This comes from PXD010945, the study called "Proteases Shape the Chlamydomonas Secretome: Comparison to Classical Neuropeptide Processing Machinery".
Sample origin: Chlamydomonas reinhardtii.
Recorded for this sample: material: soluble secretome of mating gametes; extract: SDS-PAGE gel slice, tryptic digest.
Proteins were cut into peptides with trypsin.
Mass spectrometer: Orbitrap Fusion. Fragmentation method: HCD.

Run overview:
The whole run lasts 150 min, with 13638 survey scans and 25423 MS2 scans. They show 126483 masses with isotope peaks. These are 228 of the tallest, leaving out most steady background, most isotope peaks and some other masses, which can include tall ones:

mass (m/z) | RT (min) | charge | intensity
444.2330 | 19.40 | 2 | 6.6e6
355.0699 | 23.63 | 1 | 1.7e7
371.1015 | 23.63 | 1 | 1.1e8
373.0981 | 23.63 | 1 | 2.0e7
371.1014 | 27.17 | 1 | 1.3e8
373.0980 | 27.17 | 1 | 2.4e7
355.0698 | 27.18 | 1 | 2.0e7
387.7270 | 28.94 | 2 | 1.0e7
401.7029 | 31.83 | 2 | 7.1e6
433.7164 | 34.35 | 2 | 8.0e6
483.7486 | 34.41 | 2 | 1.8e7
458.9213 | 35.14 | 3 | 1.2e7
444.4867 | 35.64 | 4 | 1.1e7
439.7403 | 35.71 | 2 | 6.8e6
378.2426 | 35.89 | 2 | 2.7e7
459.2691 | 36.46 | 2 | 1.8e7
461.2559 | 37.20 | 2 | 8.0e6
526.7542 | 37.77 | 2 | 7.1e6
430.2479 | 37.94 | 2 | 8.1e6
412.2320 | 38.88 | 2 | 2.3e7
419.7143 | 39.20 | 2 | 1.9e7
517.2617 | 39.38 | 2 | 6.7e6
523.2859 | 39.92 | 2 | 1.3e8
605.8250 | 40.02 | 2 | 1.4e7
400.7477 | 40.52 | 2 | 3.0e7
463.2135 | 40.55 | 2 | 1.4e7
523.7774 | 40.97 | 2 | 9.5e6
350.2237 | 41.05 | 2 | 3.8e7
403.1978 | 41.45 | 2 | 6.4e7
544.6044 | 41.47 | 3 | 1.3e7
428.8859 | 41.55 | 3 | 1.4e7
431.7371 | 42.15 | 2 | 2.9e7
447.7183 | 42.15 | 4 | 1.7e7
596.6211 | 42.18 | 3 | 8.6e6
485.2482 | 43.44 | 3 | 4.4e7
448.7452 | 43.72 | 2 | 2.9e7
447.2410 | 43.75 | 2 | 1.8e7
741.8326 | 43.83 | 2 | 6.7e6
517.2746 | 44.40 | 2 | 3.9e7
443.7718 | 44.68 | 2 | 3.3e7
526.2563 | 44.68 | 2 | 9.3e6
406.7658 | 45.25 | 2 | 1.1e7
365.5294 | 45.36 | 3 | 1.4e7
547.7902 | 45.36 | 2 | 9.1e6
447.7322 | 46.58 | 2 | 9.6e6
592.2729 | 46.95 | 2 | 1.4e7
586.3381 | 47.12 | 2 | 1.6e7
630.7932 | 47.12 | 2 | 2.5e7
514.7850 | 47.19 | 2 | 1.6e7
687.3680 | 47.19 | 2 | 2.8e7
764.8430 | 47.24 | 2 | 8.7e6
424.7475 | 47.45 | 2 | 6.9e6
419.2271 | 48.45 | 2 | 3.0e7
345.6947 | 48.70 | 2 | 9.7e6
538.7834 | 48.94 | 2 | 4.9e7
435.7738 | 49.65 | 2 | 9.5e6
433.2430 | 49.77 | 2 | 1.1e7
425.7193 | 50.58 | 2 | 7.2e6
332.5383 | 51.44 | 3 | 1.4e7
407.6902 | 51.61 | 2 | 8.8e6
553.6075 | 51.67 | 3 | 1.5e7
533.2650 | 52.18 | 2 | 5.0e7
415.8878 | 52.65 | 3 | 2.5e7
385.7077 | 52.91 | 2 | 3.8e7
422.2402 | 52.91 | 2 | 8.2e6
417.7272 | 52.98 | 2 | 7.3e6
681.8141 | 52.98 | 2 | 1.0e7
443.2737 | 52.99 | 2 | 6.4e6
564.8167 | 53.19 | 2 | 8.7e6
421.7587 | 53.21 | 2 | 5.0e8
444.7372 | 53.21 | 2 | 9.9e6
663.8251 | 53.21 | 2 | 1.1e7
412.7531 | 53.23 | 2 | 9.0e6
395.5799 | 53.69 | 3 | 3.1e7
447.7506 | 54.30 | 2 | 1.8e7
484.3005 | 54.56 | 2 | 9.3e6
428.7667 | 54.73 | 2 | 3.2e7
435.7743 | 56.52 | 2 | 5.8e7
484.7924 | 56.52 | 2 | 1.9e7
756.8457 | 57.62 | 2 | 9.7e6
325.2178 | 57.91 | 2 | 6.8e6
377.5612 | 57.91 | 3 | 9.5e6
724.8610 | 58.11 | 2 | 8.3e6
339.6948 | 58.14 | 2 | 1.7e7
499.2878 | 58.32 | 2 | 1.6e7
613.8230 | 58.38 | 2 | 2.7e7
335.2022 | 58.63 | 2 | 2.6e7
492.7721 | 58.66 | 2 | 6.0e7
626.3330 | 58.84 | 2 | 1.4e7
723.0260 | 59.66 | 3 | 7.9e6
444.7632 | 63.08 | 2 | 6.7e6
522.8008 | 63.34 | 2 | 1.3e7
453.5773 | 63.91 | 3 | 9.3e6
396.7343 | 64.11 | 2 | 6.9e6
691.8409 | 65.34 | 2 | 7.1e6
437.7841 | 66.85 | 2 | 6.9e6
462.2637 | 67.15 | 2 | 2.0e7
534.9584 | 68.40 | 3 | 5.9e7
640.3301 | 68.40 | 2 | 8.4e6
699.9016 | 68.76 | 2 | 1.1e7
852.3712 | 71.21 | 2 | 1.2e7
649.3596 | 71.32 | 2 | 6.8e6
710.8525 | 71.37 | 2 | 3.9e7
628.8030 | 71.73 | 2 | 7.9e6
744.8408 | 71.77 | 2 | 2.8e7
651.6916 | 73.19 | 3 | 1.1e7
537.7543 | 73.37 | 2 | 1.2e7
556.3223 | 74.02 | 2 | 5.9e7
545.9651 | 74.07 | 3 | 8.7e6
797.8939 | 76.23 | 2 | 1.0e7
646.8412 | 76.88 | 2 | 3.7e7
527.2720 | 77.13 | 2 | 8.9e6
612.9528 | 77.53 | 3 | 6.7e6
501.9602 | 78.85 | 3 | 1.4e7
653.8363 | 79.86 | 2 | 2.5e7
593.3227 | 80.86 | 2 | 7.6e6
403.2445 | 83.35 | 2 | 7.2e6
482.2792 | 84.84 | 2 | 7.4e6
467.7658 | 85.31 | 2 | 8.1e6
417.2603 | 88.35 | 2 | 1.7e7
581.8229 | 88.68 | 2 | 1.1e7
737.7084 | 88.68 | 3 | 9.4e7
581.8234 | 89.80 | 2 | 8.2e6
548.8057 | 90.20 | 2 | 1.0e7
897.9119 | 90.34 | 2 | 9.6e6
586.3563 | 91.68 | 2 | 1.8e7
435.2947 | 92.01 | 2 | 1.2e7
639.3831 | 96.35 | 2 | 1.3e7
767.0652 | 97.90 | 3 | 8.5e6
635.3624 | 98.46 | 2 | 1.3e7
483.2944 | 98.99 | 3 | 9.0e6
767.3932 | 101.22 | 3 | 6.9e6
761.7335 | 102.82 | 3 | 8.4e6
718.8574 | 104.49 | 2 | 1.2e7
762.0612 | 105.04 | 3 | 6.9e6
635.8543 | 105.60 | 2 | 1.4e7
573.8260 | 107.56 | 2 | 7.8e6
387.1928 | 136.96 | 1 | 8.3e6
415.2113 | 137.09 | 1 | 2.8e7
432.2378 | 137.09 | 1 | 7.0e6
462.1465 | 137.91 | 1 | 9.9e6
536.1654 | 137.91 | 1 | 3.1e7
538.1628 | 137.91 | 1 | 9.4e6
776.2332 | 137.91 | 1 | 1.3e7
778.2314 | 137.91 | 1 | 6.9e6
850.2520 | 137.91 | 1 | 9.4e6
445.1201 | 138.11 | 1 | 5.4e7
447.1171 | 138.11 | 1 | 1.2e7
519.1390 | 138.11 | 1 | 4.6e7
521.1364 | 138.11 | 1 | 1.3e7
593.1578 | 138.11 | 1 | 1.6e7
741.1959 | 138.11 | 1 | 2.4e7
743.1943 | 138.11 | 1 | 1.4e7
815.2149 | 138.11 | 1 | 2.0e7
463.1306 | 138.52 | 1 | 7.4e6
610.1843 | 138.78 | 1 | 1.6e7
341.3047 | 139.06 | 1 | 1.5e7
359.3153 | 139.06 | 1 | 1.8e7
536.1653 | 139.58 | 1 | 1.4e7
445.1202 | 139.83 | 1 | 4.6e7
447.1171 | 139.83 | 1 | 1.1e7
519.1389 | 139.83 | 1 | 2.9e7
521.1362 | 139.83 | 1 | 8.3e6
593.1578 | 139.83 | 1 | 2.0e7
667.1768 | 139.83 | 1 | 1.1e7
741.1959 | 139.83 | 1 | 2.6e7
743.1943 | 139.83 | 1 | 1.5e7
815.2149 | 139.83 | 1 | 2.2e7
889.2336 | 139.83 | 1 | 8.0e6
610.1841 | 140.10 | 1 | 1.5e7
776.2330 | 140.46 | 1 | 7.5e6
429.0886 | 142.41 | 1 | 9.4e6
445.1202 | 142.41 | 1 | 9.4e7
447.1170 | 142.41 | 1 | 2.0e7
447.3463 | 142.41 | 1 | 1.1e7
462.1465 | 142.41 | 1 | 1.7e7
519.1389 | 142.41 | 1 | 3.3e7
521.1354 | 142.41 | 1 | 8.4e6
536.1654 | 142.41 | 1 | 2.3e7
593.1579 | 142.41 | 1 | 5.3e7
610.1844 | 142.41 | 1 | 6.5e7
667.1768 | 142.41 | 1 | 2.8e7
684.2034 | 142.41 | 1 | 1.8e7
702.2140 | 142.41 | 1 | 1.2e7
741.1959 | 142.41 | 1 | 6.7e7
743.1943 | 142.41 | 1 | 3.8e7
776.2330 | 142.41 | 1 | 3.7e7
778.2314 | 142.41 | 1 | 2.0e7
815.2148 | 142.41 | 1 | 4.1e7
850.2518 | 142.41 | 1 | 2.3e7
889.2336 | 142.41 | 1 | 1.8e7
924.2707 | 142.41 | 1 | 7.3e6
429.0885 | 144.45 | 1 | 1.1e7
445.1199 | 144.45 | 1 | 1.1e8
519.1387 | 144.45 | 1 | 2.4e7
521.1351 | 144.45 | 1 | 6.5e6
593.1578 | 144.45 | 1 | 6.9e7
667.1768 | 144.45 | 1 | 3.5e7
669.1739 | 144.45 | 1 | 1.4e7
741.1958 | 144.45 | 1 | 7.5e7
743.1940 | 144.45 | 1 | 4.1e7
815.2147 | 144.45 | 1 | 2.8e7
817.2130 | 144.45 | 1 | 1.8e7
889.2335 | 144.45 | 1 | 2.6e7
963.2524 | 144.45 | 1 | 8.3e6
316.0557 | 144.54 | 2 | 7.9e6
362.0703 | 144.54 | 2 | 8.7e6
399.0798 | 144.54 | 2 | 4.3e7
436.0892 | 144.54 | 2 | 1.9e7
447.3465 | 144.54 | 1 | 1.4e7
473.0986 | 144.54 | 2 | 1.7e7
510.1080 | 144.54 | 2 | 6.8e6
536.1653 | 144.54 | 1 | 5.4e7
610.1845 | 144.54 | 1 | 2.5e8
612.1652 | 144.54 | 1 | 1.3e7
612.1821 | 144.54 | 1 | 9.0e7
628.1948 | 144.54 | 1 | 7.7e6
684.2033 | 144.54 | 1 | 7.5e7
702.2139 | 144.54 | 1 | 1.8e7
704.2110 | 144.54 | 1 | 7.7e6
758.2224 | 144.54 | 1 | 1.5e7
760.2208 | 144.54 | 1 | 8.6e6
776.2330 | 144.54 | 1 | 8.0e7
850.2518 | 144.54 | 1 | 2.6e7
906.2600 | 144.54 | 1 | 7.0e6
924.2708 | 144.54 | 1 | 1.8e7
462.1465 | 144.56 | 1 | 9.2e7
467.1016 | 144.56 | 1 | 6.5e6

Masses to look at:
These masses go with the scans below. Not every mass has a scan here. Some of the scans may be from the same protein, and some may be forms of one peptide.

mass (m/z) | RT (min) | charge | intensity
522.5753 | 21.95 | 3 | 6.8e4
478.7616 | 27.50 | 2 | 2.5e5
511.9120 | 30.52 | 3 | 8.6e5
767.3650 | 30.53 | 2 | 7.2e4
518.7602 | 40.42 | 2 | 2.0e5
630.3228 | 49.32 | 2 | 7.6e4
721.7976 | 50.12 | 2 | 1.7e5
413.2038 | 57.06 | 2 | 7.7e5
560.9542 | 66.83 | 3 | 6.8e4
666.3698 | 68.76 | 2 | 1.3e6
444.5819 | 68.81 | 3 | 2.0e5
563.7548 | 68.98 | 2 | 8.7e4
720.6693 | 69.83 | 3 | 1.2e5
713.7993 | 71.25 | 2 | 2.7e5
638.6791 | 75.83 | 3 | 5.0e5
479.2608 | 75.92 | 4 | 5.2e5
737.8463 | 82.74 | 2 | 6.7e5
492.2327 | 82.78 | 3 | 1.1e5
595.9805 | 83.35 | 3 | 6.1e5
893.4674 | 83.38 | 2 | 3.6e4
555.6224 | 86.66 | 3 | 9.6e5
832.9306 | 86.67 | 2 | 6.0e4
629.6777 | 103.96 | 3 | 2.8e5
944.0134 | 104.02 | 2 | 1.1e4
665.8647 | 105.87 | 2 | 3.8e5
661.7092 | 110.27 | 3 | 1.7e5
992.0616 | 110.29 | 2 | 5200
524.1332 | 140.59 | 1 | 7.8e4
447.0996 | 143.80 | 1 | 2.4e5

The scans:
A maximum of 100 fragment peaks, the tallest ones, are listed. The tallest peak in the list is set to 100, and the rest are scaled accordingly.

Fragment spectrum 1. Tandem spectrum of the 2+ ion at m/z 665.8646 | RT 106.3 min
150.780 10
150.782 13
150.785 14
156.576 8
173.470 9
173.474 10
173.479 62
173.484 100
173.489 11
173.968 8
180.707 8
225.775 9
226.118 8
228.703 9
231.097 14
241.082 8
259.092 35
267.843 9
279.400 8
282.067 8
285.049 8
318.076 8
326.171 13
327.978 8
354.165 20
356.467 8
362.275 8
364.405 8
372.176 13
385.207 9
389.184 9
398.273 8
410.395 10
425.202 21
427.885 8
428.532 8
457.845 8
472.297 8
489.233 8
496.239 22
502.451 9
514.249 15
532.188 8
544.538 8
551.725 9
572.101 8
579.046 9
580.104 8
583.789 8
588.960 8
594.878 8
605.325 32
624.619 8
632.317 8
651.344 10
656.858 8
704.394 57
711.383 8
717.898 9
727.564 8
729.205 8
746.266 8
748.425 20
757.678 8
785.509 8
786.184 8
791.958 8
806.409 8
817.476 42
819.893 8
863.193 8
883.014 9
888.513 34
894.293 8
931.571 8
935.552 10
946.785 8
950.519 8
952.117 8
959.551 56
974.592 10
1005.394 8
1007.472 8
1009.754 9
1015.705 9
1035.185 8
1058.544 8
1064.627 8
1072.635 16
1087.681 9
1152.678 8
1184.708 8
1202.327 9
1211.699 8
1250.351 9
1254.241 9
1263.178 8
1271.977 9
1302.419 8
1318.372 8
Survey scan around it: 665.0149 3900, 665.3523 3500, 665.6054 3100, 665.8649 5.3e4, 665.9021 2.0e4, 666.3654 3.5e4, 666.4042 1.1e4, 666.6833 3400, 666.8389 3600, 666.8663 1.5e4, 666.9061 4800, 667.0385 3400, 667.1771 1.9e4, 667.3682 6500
Proposed sequence: EEIAALVTELSR, probability 99%
Source protein: Plastid lipid-associated protein/fibrillin conserved domain-containing protein (CHLRE_07g325736v5, A0A2K3DJF7)
Fragment annotation:
ion	m/z
a2	231.10
b2-18	241.08
b2	259.09
b3-18	354.17
b3	372.18
internal EIAA	385.21
b4-18	425.20
b5-18	496.24
b5	514.25
y5	605.33
precursor-18^2	656.86
y6	704.39
y7	817.48
y8	888.51
y9	959.55
y10	1072.64

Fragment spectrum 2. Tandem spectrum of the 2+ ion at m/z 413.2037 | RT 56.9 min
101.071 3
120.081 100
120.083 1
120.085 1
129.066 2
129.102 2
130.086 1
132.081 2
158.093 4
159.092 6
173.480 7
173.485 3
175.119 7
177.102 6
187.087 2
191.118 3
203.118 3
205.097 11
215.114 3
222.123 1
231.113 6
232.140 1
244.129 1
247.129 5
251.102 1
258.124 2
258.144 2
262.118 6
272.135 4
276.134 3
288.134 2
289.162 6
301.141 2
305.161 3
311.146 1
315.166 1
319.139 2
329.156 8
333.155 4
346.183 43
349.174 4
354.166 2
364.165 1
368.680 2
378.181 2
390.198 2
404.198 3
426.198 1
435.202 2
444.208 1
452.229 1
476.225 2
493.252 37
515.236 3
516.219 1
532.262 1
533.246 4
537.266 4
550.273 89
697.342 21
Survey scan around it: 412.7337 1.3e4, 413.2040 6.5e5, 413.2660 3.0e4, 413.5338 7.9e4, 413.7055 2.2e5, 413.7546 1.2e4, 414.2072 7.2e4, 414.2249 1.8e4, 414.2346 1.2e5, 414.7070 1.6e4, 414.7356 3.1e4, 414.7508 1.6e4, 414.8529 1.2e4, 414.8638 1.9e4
Proposed sequence: GAFGFGGGR, probability 99%
Source protein: Plastid lipid-associated protein/fibrillin conserved domain-containing protein (CHLRE_07g325736v5, A0A2K3DJF7)
Fragment annotation:
ion	m/z
a2	101.07
imm(F)	120.08
b2	129.07
y1-17	158.09
y1	175.12
internal FG-28	177.10
internal FG	205.10
y2-17	215.11
y2	232.14
y5^2	247.13
b3-18	258.12
internal GFG	262.12
y3-17	272.14
b3	276.13
y3	289.16
a4	305.16
internal GFGG	319.14
y4-17	329.16
b4	333.16
y4	346.18
y7^2	349.17
precursor-18^2	404.20
y5-17	476.23
y5	493.25
y6-17	533.25
y6	550.27
y7	697.34

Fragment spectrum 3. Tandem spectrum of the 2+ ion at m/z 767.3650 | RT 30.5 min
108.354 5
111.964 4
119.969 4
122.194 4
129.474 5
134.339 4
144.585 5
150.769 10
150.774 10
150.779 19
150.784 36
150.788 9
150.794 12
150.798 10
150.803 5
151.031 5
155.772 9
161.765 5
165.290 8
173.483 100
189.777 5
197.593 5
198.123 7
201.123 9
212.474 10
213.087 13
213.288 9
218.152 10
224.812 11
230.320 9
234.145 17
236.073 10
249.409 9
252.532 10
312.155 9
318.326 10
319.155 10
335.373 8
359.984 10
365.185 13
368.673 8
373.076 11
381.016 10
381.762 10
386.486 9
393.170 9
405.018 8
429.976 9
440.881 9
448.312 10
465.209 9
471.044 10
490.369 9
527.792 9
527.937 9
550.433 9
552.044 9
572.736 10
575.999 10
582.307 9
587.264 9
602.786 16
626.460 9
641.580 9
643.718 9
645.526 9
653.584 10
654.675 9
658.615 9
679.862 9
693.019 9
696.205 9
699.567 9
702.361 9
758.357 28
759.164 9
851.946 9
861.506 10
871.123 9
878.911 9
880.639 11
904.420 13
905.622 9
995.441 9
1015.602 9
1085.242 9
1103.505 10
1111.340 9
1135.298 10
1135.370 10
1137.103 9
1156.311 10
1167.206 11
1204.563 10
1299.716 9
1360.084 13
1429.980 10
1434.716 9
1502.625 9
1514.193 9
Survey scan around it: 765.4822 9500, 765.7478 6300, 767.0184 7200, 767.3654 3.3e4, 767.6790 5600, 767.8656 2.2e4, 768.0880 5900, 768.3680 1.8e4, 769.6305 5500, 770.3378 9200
Proposed sequence: ETVTAQSDHTVMSK, probability 90%
Source protein: Elongation factor Tu, chloroplastic (CHLRE_12g516200v5, A8JHX9)
Fragment annotation:
ion	m/z
b2-18	213.09
y2	234.15
b3-18	312.16
y3	365.19
y11^2	602.79
y6	702.36
precursor-18^2	758.36
y8	904.42
y10	1103.51
y11	1204.56

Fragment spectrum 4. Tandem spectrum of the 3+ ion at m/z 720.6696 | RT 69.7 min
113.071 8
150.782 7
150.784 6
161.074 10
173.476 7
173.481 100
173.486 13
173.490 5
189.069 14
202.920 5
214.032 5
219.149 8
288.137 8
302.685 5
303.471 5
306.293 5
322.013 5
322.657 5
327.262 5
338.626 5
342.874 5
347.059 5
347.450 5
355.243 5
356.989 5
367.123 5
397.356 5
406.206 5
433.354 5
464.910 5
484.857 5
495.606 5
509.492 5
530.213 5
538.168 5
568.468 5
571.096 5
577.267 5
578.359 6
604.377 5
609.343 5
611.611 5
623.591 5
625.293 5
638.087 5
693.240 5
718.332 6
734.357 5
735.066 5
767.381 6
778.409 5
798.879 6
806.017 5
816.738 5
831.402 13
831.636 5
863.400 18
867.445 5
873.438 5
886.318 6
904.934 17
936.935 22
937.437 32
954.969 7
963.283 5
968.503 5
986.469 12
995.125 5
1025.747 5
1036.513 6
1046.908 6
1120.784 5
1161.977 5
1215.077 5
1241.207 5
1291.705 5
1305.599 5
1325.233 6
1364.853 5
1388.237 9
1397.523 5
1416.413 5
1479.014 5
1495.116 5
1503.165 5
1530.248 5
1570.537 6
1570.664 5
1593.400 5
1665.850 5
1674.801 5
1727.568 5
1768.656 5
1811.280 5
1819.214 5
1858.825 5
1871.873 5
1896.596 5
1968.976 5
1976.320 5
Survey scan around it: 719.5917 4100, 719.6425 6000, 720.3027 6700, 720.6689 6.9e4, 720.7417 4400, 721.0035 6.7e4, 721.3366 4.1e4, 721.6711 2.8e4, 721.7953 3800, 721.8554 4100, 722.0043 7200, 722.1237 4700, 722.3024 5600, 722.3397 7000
Proposed sequence: GMVFEEM(+15.99)QRPGTPM(+15.99)YNIK, probability 90%
Source protein: Elongation factor Tu, chloroplastic (CHLRE_12g516200v5, A8JHX9)
Fragment annotation:
ion	m/z
a2	161.07
b2	189.07
b3	288.14
y12^2	734.36
y13^2	798.88
y14-64^2	831.40
y14^2	863.40
y15-64^2	904.93
y15^2	936.94
y15^2 M+1	937.44
y16^2	986.47
y9	1036.51

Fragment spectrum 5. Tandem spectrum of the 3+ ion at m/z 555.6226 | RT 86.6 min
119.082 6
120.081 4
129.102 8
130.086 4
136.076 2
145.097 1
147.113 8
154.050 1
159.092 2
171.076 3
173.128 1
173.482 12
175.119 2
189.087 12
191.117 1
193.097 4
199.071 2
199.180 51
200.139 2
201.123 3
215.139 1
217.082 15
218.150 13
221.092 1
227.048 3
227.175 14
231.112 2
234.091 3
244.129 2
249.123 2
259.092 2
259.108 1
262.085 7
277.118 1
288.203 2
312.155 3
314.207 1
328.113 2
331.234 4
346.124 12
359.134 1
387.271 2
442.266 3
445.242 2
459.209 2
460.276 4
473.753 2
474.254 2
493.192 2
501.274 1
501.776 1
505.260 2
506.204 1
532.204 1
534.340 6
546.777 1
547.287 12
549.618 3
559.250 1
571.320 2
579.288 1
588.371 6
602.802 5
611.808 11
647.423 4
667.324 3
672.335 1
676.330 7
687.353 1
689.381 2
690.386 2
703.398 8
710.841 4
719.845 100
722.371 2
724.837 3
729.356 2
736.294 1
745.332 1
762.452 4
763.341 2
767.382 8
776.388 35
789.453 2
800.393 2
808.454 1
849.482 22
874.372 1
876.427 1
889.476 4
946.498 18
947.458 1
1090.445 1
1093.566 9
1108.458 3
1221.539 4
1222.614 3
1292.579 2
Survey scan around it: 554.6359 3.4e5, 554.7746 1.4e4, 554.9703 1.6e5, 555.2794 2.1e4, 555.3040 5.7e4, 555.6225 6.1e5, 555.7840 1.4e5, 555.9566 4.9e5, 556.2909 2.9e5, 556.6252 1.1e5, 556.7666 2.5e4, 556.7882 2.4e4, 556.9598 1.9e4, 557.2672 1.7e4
Proposed sequence: ILSEEFGWDKEIAK, probability 99%
Source protein: Elongation factor Tu, chloroplastic (CHLRE_12g516200v5, A8JHX9)
Fragment annotation:
ion	m/z
imm(F)	120.08
y1-18	129.10
y1-17	130.09
y1	147.11
imm(W)	159.09
internal SE-28	189.09
internal SE-18	199.07
a2	199.18
y2-18	200.14
y2-17	201.12
internal SE	217.08
y2	218.15
b2	227.18
internal DK	244.13
internal EF-28	249.12
internal EE	259.09
internal EF-18	259.11
internal EF	277.12
b3	314.21
internal SEE-18	328.11
y3	331.23
internal SEE	346.12
internal GWD	359.13
y4-18	442.27
y7^2	445.24
internal LSEE	459.21
y4	460.28
y8^2	473.75
y8^2 M+1	474.25
internal SEEF	493.19
internal FGWD	506.20
y9^2	547.29
precursor-18^3	549.62
internal WDKE	559.25
y5	588.37
y10-18^2	602.80
y10^2	611.81
y11-18^2	667.32
y11^2	676.33
y6	703.40
y12-18^2	710.84
y12^2	719.85
y13-18^2	767.38
b7	776.39
y7	889.48
y8	946.50
y9	1093.57
y10	1222.61

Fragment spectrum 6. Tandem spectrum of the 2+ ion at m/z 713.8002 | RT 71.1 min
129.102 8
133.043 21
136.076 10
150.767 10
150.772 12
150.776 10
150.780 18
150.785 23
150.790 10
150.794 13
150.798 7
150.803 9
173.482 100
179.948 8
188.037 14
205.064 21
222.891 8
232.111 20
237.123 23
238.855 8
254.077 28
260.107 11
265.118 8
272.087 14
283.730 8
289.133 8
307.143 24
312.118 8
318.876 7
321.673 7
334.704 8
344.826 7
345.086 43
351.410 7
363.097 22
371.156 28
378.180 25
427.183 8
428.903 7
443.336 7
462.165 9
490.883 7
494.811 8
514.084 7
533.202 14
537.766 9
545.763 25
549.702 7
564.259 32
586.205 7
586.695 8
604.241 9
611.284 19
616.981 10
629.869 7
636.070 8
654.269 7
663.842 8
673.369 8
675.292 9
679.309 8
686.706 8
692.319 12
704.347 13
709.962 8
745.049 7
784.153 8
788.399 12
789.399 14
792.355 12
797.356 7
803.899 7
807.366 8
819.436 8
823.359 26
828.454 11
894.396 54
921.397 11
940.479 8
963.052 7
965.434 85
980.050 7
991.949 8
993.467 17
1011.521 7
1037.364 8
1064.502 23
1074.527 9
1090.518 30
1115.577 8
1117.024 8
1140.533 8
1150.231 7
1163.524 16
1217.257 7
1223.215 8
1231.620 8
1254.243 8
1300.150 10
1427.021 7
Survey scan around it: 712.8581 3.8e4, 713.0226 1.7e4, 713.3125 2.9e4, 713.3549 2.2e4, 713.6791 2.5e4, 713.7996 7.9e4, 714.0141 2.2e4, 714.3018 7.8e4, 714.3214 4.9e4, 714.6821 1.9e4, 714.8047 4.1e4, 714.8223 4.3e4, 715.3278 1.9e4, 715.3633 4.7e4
Proposed sequence: DSC(+57.02)VAAMQWAC(+57.02)K, probability 99%
Source protein: Elongation factor Tu, chloroplastic (CHLRE_12g516200v5, A8JHX9)
Fragment annotation:
ion	m/z
y1-18	129.10
imm(C(cam))	133.04
y2-18	289.13
y2	307.14
b3-18	345.09
b3	363.10
y3	378.18
b4	462.17
b5	533.20
y4	564.26
b6	604.24
y5-17	675.29
y5	692.32
y6	823.36
y7	894.40
y8	965.43
y9	1064.50

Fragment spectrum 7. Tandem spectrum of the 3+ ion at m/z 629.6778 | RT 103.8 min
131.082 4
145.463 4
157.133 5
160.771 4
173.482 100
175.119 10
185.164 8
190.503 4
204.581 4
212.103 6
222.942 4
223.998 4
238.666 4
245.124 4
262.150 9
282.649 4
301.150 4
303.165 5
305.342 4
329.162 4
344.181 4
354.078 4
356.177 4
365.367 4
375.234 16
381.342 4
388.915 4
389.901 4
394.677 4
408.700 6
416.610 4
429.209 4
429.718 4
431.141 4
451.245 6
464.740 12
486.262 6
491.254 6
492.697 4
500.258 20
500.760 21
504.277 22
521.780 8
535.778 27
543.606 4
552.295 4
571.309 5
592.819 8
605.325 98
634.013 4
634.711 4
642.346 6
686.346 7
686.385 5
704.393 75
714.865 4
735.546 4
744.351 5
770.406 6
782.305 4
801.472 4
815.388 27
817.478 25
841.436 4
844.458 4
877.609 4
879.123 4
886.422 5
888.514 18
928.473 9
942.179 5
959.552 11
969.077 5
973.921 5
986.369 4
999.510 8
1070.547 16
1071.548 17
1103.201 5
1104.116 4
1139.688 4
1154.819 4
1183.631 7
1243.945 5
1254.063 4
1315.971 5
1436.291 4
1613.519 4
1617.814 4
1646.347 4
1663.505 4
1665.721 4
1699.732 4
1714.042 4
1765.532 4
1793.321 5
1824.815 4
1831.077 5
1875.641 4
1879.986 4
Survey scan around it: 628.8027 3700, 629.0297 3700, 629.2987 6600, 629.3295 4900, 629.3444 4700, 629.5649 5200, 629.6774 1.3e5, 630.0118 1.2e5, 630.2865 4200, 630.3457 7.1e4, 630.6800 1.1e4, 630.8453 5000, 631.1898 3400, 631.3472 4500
Compared with scan 1, this peptide measures about 556.30 Da heavier. Shared peaks include scan 1's y5, y6, y7, y8 and y9. Moved by the same mass: that scan's b2 to 815.39 (b8 here), b3 to 928.47 (b9 here), b5 to 1070.55 (b11 here).
Proposed sequence: ASAAQKEEIAALVTELSR, probability 99%
Source protein: Plastid lipid-associated protein/fibrillin conserved domain-containing protein (CHLRE_07g325736v5, A0A2K3DJF7)
Fragment annotation:
ion	m/z
a2	131.08
y1	175.12
b3-18	212.10
y2-17	245.12
y2	262.15
b4	301.15
y5^2	303.17
internal TEL	344.18
y3	375.23
b5	429.21
b9^2	464.74
y4-18	486.26
b10-18^2	491.25
b10^2	500.26
b10^2 M+1	500.76
y4	504.28
b11^2	535.78
y5	605.33
b7	686.35
y6-18	686.39
y6	704.39
b8	815.39
y7	817.48
y8	888.51
b9	928.47
y9	959.55
b10	999.51
b11	1070.55
b11 M+1	1071.55
b12	1183.63

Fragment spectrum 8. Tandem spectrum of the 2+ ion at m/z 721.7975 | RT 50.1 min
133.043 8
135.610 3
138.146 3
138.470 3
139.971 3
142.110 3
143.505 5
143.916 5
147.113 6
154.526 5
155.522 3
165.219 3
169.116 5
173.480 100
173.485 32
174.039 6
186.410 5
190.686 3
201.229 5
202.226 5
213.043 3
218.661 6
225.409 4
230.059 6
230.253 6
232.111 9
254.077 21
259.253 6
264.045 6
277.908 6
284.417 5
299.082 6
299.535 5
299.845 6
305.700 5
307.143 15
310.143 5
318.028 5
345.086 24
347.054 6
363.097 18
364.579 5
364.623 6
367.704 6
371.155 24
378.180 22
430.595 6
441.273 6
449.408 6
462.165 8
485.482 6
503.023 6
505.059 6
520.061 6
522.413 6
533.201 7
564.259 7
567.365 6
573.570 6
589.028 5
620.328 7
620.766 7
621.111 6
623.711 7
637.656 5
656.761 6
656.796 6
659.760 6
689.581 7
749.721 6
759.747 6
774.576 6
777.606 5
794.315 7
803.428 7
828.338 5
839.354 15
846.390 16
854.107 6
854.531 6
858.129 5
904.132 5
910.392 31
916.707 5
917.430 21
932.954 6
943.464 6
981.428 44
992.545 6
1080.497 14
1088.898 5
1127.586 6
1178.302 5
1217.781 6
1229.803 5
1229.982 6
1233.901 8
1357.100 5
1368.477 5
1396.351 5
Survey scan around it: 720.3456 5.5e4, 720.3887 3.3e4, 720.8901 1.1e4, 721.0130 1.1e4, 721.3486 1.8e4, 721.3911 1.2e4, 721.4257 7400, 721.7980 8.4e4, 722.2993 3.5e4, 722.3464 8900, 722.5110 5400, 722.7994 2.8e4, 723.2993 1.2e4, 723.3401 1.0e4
Against scan 6, the neutral mass is about 15.99 Da heavier. Shared peaks include that scan's b3, b4, b5, y2, y3 and y4. Shifted by that mass: that scan's y6 to 839.35, y7 to 910.39, y8 to 981.43, y9 to 1080.50.
Proposed sequence: DSC(+57.02)VAAM(+15.99)QWAC(+57.02)K, probability 99%
Source protein: Elongation factor Tu, chloroplastic (CHLRE_12g516200v5, A8JHX9)
Fragment annotation:
ion	m/z
imm(C(cam))	133.04
y1	147.11
y2	307.14
b3-18	345.09
b3	363.10
y3	378.18
b4	462.17
b5	533.20
y4	564.26
y10^2	620.77
y6	839.35
y7-64	846.39
y7	910.39
y8-64	917.43
y8	981.43
y9	1080.50

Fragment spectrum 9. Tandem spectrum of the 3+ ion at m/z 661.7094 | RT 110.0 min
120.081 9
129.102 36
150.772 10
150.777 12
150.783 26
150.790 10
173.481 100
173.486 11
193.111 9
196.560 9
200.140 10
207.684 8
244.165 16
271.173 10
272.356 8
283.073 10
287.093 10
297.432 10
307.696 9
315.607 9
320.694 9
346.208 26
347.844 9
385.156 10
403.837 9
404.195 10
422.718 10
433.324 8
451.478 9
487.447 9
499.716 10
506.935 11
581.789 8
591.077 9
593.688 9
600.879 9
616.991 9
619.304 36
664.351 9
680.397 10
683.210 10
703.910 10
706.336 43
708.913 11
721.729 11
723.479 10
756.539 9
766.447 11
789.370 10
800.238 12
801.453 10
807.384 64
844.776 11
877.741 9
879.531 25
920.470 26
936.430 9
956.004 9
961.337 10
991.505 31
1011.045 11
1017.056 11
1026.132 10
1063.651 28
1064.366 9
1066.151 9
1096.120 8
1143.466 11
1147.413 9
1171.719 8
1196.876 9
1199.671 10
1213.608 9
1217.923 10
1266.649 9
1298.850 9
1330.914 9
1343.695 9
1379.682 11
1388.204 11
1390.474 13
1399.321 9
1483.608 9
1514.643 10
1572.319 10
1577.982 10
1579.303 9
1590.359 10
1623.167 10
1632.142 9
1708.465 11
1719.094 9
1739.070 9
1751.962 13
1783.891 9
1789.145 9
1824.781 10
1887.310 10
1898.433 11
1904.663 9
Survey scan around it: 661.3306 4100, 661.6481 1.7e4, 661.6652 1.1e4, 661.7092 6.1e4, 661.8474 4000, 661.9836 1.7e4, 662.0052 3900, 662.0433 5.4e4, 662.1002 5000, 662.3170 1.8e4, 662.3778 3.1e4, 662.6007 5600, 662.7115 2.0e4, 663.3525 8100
Proposed sequence: AKPLVEQLIAITSGTDAGAK, probability 90%
Source protein: Plastid lipid-associated protein/fibrillin conserved domain-containing protein (CHLRE_07g325736v5, A0A2K3DJF7)
Fragment annotation:
ion	m/z
y1-18	129.10
b2	200.14
y4	346.21
y9^2	404.20
y7	619.30
internal PLVEQL	680.40
y8	706.34
b7	766.45
y9-18	789.37
y9	807.38
b8	879.53
y10	920.47
y11	991.51
b10	1063.65
y13-18	1199.67

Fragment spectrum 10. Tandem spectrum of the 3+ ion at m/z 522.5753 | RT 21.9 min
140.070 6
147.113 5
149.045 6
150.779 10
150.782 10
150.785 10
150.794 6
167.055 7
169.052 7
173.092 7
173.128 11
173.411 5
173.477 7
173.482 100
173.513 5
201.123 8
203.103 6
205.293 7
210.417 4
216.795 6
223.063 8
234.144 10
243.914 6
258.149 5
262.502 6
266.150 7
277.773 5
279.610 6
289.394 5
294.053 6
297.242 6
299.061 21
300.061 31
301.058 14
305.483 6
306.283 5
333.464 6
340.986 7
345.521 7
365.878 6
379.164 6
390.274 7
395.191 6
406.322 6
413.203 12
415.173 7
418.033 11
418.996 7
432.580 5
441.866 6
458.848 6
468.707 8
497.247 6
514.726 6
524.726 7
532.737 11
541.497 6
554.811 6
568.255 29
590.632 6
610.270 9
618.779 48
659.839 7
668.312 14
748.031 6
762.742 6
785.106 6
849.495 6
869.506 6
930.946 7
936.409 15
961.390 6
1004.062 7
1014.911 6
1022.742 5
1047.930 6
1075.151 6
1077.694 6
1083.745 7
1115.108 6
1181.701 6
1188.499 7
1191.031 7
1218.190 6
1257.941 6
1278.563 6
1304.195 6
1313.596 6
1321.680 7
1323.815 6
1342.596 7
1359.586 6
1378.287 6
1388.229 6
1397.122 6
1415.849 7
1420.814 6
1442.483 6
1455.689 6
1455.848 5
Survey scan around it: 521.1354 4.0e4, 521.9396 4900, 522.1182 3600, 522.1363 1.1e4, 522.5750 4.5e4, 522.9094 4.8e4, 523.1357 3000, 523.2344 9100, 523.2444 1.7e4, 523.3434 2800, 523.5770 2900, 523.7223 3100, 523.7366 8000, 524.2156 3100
Compared with scan 3, this peptide measures about 31.99 Da heavier. Recurring here: that scan's y2. Moved by the same mass, divided by the ion's charge: scan 3's y8 to 936.41, y11^2 to 618.78.
Proposed sequence: ETVTAQSDHTVM(+31.99)SK, probability 90%
Source protein: Elongation factor Tu, chloroplastic (CHLRE_12g516200v5, A8JHX9)
Fragment annotation:
ion	m/z
y1	147.11
a2	203.10
y2	234.14
y3-18	379.16
b4-18	413.20
y8^2	468.71
y9^2	532.74
y10^2	568.26
y11-17^2	610.27
y11^2	618.78
y12^2	668.31
y8	936.41

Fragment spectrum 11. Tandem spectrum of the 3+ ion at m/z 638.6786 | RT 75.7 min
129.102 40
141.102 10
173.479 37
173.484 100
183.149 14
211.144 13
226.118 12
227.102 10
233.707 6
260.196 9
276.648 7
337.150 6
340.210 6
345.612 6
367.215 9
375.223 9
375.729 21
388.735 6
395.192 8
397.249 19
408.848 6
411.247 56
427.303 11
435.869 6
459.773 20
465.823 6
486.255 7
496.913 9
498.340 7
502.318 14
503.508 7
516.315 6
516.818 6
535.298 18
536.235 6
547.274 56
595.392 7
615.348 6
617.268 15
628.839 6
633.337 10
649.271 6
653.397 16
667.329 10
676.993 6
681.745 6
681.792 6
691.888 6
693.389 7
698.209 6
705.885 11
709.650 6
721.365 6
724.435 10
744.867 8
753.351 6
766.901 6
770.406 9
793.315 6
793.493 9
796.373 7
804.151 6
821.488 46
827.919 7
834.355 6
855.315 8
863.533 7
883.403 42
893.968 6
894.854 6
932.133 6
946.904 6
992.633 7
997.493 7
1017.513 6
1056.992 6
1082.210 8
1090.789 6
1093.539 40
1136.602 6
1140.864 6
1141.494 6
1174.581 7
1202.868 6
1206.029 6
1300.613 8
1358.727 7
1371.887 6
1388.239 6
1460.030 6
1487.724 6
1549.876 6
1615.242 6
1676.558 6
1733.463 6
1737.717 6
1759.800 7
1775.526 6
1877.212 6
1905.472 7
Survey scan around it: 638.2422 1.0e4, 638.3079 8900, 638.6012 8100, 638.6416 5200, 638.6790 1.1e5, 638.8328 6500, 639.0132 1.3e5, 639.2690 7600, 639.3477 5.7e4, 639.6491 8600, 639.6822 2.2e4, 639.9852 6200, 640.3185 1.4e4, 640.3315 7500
Proposed sequence: KGLKPEPAPLSEYEDKL, probability 99%
Source protein: Elongation factor Tu, chloroplastic (CHLRE_12g516200v5, A8JHX9)
Fragment annotation:
ion	m/z
b3-18^2	141.10
y2	260.20
b7-17^2	367.22
y3	375.22
b7^2	375.73
internal PEPA	395.19
b8^2	411.25
b4	427.30
b9^2	459.77
y4-18	486.26
b10^2	516.32
b10^2 M+1	516.82
internal YEDK	536.24
y9^2	547.27
b12-18^2	615.35
b6	653.40
y5	667.33
b13^2	705.89
b14^2	770.41
a8	793.49
y6	796.37
b8	821.49
b15^2	827.92
y7	883.40
y9	1093.54
y13	1487.72

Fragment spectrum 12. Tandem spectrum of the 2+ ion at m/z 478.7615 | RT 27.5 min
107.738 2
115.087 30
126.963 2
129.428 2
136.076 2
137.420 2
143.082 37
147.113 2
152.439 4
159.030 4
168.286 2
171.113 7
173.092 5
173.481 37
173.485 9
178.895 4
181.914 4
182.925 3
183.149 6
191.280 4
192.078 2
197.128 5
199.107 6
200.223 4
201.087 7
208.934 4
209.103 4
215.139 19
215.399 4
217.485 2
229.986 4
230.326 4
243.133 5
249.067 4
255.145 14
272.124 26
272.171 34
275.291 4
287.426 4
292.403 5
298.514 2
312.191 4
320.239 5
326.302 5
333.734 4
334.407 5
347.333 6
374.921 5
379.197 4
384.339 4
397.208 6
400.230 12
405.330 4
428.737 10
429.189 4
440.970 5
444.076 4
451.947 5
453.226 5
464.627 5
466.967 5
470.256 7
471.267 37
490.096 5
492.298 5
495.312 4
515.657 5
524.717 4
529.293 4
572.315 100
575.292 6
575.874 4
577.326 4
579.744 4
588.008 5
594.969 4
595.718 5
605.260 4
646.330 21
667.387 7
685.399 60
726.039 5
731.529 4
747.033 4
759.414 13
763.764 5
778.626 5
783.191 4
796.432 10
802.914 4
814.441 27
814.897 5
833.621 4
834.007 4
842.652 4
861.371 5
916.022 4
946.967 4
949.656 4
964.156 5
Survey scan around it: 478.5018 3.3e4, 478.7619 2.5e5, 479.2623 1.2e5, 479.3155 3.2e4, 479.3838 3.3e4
Proposed sequence: AAELTAQPR, probability 99%
Source protein: Elongation factor Tu, chloroplastic (CHLRE_12g516200v5, A8JHX9)
Fragment annotation:
ion	m/z
a2	115.09
b2	143.08
internal TA	173.09
internal LT-18	197.13
internal AE	201.09
internal LT	215.14
internal EL	243.13
y2-17	255.15
b3	272.12
y2	272.17
y3	400.23
y4	471.27
y5	572.32
y6-18	667.39
y6	685.40
y7-18	796.43
y7	814.44

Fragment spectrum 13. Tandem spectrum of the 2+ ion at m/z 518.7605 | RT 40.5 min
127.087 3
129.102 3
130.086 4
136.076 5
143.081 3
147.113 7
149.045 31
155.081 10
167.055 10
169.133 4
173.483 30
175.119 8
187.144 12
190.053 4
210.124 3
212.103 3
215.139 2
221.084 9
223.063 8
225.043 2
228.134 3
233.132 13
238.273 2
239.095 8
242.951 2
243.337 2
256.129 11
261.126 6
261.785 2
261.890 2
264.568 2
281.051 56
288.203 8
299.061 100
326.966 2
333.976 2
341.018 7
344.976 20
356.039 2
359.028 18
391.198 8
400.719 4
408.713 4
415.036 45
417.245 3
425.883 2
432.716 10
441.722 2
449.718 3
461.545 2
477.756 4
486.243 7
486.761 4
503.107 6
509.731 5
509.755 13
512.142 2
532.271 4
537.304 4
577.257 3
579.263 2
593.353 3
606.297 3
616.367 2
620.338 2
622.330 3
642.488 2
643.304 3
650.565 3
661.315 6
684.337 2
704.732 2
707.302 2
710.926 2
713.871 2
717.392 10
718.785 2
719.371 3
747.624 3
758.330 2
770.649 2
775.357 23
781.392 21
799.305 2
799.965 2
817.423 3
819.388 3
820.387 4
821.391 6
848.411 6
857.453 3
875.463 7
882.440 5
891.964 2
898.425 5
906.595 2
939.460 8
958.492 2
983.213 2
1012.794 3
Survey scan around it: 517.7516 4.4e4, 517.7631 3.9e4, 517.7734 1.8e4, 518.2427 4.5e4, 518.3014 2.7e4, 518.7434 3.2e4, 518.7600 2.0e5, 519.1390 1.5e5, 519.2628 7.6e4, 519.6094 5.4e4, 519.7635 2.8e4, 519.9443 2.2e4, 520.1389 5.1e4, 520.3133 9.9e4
Proposed sequence: PGTPM(+15.99)YNIK, probability 99%
Source protein: Elongation factor Tu, chloroplastic (CHLRE_12g516200v5, A8JHX9)
Fragment annotation:
ion	m/z
a2	127.09
y1-18	129.10
y1-17	130.09
imm(Y)	136.08
y1	147.11
b2	155.08
a3	228.13
b3	256.13
y6^2	391.20
y7-18^2	432.72
y7^2	441.72
precursor-64^2	486.76
precursor-18^2	509.76
y4	537.30
y5-64	620.34
y5	684.34
y6-64	717.39
y6	781.39
y8-64	875.46
y7	882.44
y8	939.46

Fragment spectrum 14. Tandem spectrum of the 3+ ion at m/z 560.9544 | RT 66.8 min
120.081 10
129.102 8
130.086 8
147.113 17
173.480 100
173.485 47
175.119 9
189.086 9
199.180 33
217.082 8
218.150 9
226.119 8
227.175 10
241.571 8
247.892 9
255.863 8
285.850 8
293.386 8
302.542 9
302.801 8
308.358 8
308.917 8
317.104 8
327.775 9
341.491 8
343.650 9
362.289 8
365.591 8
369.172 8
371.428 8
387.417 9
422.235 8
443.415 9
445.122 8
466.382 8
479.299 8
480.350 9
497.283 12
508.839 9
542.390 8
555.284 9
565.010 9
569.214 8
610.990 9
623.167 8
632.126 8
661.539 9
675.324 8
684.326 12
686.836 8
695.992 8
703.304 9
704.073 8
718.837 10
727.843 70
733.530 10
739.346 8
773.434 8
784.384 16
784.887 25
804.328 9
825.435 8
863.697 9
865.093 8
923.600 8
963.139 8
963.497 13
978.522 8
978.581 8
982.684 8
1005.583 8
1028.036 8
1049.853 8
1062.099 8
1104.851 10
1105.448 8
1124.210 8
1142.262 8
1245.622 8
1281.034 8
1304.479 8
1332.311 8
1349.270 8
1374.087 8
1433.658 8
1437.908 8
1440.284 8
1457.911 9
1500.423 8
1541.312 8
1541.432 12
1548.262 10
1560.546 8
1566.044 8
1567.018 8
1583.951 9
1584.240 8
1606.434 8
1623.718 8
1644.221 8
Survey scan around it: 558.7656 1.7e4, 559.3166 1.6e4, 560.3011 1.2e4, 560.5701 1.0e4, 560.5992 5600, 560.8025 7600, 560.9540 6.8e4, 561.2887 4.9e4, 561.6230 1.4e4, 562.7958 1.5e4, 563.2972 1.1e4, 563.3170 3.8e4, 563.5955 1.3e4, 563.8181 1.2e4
Proposed sequence: ILSEEFGW(+15.99)DKEIAK, probability 35%
Source protein: Elongation factor Tu, chloroplastic (CHLRE_12g516200v5, A8JHX9), if the peptide is right
Fragment annotation:
ion	m/z
imm(F)	120.08
y1-18	129.10
y1-17	130.09
y1	147.11
a2	199.18
y2	218.15
b2	227.18
y9^2	555.28
y11-18^2	675.32
y11^2	684.33
y12-18^2	718.84
y12^2	727.84
y13^2	784.38
y13^2 M+1	784.89

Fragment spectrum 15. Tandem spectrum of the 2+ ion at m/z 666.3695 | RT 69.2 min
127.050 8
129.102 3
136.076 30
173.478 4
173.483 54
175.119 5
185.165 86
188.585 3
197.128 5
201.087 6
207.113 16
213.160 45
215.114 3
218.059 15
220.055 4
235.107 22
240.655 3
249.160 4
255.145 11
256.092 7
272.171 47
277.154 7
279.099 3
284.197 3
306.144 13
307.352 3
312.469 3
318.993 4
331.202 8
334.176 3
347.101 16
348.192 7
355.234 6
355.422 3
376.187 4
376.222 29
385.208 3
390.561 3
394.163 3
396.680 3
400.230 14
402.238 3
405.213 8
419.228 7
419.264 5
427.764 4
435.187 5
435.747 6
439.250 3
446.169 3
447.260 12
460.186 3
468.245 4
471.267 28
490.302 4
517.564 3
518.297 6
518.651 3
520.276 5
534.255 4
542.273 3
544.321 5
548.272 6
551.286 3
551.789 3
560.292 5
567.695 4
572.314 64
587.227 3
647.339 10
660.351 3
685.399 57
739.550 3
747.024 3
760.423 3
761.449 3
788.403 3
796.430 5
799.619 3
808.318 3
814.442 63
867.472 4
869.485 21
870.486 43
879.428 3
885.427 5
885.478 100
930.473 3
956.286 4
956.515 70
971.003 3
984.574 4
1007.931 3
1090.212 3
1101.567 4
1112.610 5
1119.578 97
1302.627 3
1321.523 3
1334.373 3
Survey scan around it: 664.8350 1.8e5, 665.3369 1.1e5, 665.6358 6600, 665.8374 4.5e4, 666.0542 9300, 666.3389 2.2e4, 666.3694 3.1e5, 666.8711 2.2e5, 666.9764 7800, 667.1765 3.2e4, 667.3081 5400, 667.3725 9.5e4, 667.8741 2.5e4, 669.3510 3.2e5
Relative to scan 12, the neutral mass is about 375.22 Da heavier. Recurring here: scan 12's y2, y3, y4, y5, y6 and y7. Moved by the same mass: that scan's b2 to 518.30 (b5 here), b3 to 647.34 (b6 here).
Proposed sequence: VIYAAELTAQPR, probability 99%
Source protein: Elongation factor Tu, chloroplastic (CHLRE_12g516200v5, A8JHX9)
Fragment annotation:
ion	m/z
imm(Y)	136.08
y1	175.12
a2	185.17
internal AE	201.09
internal YA-28	207.11
b2	213.16
internal YA	235.11
internal IY-28	249.16
y2-17	255.15
y2	272.17
internal IY	277.15
internal YAA	306.14
internal IYA	348.19
b3	376.22
internal AAEL	385.21
y3	400.23
internal IYAA	419.23
a4	419.26
internal YAAE	435.19
b4	447.26
y4	471.27
a5	490.30
b5	518.30
y10-18^2	551.29
y10-18^2 M+1	551.79
y10^2	560.29
y5	572.31
b6	647.34
y6	685.40
b7	760.42
y7-18	796.43
y7	814.44
y8-18	867.47
y8	885.48
y9	956.52
y10-18	1101.57
y10	1119.58

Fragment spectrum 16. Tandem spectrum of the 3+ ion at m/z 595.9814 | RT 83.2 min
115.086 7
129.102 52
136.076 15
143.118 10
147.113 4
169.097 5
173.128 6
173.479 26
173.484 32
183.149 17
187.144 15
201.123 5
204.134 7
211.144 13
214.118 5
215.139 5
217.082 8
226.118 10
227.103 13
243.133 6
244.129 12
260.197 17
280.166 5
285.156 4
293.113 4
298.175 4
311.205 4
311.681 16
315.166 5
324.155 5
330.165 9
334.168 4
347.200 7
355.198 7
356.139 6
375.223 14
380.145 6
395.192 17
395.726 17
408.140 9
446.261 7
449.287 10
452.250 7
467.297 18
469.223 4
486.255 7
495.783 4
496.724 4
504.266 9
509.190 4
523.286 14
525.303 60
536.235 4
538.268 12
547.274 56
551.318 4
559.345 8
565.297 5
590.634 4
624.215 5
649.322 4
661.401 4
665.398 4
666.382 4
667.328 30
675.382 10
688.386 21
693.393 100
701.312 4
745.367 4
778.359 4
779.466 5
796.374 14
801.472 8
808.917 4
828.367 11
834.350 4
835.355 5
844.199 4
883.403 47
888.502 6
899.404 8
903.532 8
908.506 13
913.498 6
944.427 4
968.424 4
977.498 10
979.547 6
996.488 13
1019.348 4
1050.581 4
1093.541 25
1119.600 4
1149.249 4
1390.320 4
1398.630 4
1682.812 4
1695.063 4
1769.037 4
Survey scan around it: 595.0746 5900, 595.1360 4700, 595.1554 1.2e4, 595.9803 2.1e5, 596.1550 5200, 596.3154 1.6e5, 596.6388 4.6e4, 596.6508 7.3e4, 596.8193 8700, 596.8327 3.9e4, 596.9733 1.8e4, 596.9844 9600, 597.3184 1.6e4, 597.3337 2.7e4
Relative to scan 11, this peptide measures about 128.09 Da lighter. Shared peaks include that scan's y2, y3, y5, y6, y7, y9 and y9^2. Shifted by that mass, divided by the ion's charge: that scan's b6 to 525.30 (b5 here), b7^2 to 311.68 (b6^2 here), b8 to 693.39 (b7 here), b8^2 to 347.20 (b7^2 here), b9^2 to 395.73 (b8^2 here).
Proposed sequence: GLKPEPAPLSEYEDKL, probability 99%
Source protein: Elongation factor Tu, chloroplastic (CHLRE_12g516200v5, A8JHX9)
Fragment annotation:
ion	m/z
imm(Y)	136.08
a2	143.12
internal PA	169.10
internal LS-28	173.13
internal PL-28	183.15
internal LS	201.12
internal PL	211.14
internal SE	217.08
internal PE	227.10
internal DK	244.13
y2	260.20
internal PLS-18	280.17
internal EY	293.11
internal PLS	298.18
b6^2	311.68
internal PEP	324.16
internal LSE	330.17
y5^2	334.17
b7^2	347.20
internal KPE	355.20
y3	375.22
internal SEY	380.15
internal PEPA	395.19
b8^2	395.73
internal YED	408.14
internal KPEP	452.25
y4-18	486.26
b10^2	495.78
y4	504.27
internal SEYE	509.19
b5	525.30
internal YEDK	536.24
y9-18^2	538.27
y9^2	547.27
y5-18	649.32
a7	665.40
y5	667.33
b7-18	675.38
b7	693.39
y6-18	778.36
y6	796.37
y7	883.40
b9	903.53
y8	996.49
y9	1093.54
b11	1119.60
Probably mixed in: MSHISTGGGASLELLEGK (3+, m/z 596.30): y1 147.11, y2 204.13, b3 356.14, y4 446.26, b4 469.22, y5 559.35, y6 688.39, y7 801.47, b9 828.37, y8 888.50, b10 899.40

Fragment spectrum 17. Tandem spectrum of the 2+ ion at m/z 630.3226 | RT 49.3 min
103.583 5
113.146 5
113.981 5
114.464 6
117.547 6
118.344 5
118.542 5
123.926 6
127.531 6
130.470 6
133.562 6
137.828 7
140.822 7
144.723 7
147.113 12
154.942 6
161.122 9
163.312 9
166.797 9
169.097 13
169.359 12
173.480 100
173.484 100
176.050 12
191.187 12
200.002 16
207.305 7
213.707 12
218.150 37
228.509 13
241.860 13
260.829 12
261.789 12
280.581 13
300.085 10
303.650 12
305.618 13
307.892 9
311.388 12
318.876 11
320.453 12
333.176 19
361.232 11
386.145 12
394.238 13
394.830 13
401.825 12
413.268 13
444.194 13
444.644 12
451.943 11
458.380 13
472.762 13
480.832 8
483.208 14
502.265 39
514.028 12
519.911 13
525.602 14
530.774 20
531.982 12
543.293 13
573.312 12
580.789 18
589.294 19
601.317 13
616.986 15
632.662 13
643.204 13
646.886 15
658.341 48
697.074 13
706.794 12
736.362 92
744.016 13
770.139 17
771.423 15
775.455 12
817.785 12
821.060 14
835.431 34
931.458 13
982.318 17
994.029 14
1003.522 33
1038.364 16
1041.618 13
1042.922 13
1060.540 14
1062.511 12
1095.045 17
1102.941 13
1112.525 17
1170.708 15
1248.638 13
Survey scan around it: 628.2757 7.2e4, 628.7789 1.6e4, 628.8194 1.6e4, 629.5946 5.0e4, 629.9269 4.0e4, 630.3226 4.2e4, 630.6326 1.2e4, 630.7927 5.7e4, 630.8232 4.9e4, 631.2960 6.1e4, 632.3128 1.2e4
Proposed sequence: AGAGPAVFAGQN(+0.98)AK, probability 98%
Source protein: Plastid lipid-associated protein/fibrillin conserved domain-containing protein (CHLRE_07g325736v5, A0A2K3DJF7)
Fragment annotation:
ion	m/z
y1	147.11
y2	218.15
y3	333.18
y10^2	502.27
y11^2	530.77
internal PAVFAG	543.29
y6	589.29
y7	736.36
y8	835.43
y10	1003.52
y11	1060.54

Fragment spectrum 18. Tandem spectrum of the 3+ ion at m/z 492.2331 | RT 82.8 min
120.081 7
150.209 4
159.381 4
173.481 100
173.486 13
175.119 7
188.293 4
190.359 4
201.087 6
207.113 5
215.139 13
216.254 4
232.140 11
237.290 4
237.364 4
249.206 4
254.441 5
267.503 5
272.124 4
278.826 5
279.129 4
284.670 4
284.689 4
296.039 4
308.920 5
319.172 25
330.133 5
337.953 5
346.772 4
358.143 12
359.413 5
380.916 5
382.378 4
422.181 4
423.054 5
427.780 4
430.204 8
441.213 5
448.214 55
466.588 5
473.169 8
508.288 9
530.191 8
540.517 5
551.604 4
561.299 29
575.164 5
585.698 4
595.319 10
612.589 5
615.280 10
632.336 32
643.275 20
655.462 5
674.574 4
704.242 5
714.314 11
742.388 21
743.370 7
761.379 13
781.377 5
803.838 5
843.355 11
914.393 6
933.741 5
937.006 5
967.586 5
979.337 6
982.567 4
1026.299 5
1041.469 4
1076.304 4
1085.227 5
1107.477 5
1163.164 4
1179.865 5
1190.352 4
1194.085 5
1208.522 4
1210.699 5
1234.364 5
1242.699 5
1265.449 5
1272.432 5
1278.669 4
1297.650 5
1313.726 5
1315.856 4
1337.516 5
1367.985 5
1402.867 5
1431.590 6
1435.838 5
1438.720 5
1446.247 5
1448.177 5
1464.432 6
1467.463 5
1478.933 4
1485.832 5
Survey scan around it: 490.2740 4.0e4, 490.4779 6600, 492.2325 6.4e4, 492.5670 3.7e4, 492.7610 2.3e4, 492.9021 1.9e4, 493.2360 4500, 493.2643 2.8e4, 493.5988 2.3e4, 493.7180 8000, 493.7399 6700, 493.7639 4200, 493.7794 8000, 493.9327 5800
Proposed sequence: PMEDGLAEAIESGR, probability 99%
Source protein: Elongation factor Tu, chloroplastic (CHLRE_12g516200v5, A8JHX9)
Fragment annotation:
ion	m/z
y1	175.12
y2	232.14
internal AEA	272.12
y3	319.17
b3	358.14
y4-18	430.20
y4	448.21
b4	473.17
b5	530.19
y5	561.30
y12-17^2	615.28
y6	632.34
b6	643.28
b7	714.31
y7-18	743.37
y7	761.38
b8	843.36
b9	914.39

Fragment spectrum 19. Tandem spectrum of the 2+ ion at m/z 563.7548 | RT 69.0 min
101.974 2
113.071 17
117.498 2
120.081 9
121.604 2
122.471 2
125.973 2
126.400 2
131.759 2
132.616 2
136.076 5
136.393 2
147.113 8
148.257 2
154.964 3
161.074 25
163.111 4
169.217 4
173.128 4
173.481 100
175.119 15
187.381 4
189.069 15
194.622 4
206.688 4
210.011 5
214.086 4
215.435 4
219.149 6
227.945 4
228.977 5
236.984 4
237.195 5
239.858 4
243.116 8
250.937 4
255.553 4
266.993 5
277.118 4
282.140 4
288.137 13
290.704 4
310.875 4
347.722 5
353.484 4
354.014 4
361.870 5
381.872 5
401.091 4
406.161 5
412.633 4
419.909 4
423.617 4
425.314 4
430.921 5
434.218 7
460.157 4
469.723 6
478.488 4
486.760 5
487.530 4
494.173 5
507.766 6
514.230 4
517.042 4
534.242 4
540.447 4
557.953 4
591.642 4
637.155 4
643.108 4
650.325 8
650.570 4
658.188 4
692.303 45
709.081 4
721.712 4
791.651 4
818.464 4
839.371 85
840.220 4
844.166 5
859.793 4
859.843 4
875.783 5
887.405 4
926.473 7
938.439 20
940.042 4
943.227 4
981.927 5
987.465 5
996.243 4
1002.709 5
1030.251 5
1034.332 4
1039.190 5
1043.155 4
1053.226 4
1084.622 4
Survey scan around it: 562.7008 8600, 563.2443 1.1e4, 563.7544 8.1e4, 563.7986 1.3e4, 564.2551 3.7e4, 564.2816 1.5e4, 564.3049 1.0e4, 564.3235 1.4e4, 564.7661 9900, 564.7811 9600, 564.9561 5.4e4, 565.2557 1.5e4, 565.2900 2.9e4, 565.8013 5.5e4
Relative to scan 4, the neutral mass is about 1033.49 Da lighter. Shared peaks include scan 4's b2 and b3. Shifted by that mass, divided by the ion's charge: that scan's y16^2 to 469.72 (y7^2 here).
Proposed sequence: GMVFEEMQR, probability 95%
Source protein: Elongation factor Tu, chloroplastic (CHLRE_12g516200v5, A8JHX9)
Fragment annotation:
ion	m/z
imm(F)	120.08
a2	161.07
y1	175.12
b2	189.07
b3	288.14
internal FEE	406.16
y3	434.22
y7^2	469.72
y5	692.30
y6	839.37
y7	938.44

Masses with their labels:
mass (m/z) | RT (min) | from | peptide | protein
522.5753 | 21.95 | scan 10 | ETVTAQSDHTVM(+31.99)SK | Elongation factor Tu, chloroplastic (A8JHX9)
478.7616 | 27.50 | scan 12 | AAELTAQPR | Elongation factor Tu, chloroplastic (A8JHX9)
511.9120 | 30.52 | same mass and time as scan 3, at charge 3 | ETVTAQSDHTVMSK | Elongation factor Tu, chloroplastic (A8JHX9)
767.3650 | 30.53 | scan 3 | ETVTAQSDHTVMSK | Elongation factor Tu, chloroplastic (A8JHX9)
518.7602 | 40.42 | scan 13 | PGTPM(+15.99)YNIK | Elongation factor Tu, chloroplastic (A8JHX9)
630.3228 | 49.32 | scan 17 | AGAGPAVFAGQN(+0.98)AK | Plastid lipid-associated protein/fibrillin conserved domain-containing protein (A0A2K3DJF7)
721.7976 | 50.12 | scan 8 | DSC(+57.02)VAAM(+15.99)QWAC(+57.02)K | Elongation factor Tu, chloroplastic (A8JHX9)
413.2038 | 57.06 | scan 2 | GAFGFGGGR | Plastid lipid-associated protein/fibrillin conserved domain-containing protein (A0A2K3DJF7)
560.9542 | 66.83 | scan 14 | ILSEEFGW(+15.99)DKEIAK (only a guess) | Elongation factor Tu, chloroplastic (A8JHX9), if the peptide is right
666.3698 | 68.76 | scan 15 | VIYAAELTAQPR | Elongation factor Tu, chloroplastic (A8JHX9)
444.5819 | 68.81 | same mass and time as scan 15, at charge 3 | VIYAAELTAQPR | Elongation factor Tu, chloroplastic (A8JHX9)
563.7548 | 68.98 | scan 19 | GMVFEEMQR | Elongation factor Tu, chloroplastic (A8JHX9)
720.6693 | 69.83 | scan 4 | GMVFEEM(+15.99)QRPGTPM(+15.99)YNIK | Elongation factor Tu, chloroplastic (A8JHX9)
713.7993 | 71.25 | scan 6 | DSC(+57.02)VAAMQWAC(+57.02)K | Elongation factor Tu, chloroplastic (A8JHX9)
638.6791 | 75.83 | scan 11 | KGLKPEPAPLSEYEDKL | Elongation factor Tu, chloroplastic (A8JHX9)
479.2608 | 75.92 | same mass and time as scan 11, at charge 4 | KGLKPEPAPLSEYEDKL | Elongation factor Tu, chloroplastic (A8JHX9)
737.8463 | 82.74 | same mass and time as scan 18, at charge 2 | PMEDGLAEAIESGR | Elongation factor Tu, chloroplastic (A8JHX9)
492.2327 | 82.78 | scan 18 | PMEDGLAEAIESGR | Elongation factor Tu, chloroplastic (A8JHX9)
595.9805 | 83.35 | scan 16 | GLKPEPAPLSEYEDKL | Elongation factor Tu, chloroplastic (A8JHX9)
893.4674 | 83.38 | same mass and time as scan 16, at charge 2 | GLKPEPAPLSEYEDKL | Elongation factor Tu, chloroplastic (A8JHX9)
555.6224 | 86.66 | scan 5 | ILSEEFGWDKEIAK | Elongation factor Tu, chloroplastic (A8JHX9)
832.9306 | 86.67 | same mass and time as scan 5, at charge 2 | ILSEEFGWDKEIAK | Elongation factor Tu, chloroplastic (A8JHX9)
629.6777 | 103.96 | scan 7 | ASAAQKEEIAALVTELSR | Plastid lipid-associated protein/fibrillin conserved domain-containing protein (A0A2K3DJF7)
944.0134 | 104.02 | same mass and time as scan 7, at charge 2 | ASAAQKEEIAALVTELSR | Plastid lipid-associated protein/fibrillin conserved domain-containing protein (A0A2K3DJF7)
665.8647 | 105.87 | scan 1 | EEIAALVTELSR | Plastid lipid-associated protein/fibrillin conserved domain-containing protein (A0A2K3DJF7)
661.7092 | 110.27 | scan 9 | AKPLVEQLIAITSGTDAGAK | Plastid lipid-associated protein/fibrillin conserved domain-containing protein (A0A2K3DJF7)
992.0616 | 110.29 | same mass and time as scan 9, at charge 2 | AKPLVEQLIAITSGTDAGAK | Plastid lipid-associated protein/fibrillin conserved domain-containing protein (A0A2K3DJF7)
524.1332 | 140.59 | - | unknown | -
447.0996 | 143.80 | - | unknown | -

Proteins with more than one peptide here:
- Scans 1, 2, 7, 9 and 17: 5 peptides of Plastid lipid-associated protein/fibrillin conserved domain-containing protein (CHLRE_07g325736v5, A0A2K3DJF7). These scans cover residues 68-105, 138-151 and 281-289 of its 530 residues.
- Scans 3, 4, 5, 6, 8, 10, 11, 12, 13, 15, 16, 18 and 19: 11 peptides of Elongation factor Tu, chloroplastic (CHLRE_12g516200v5, A8JHX9). These scans cover residues 568-581, 595-608, 621-634, 664-675, 715-726, 755-772 and 829-845 of its 845 residues. Scan 14 may belong here too.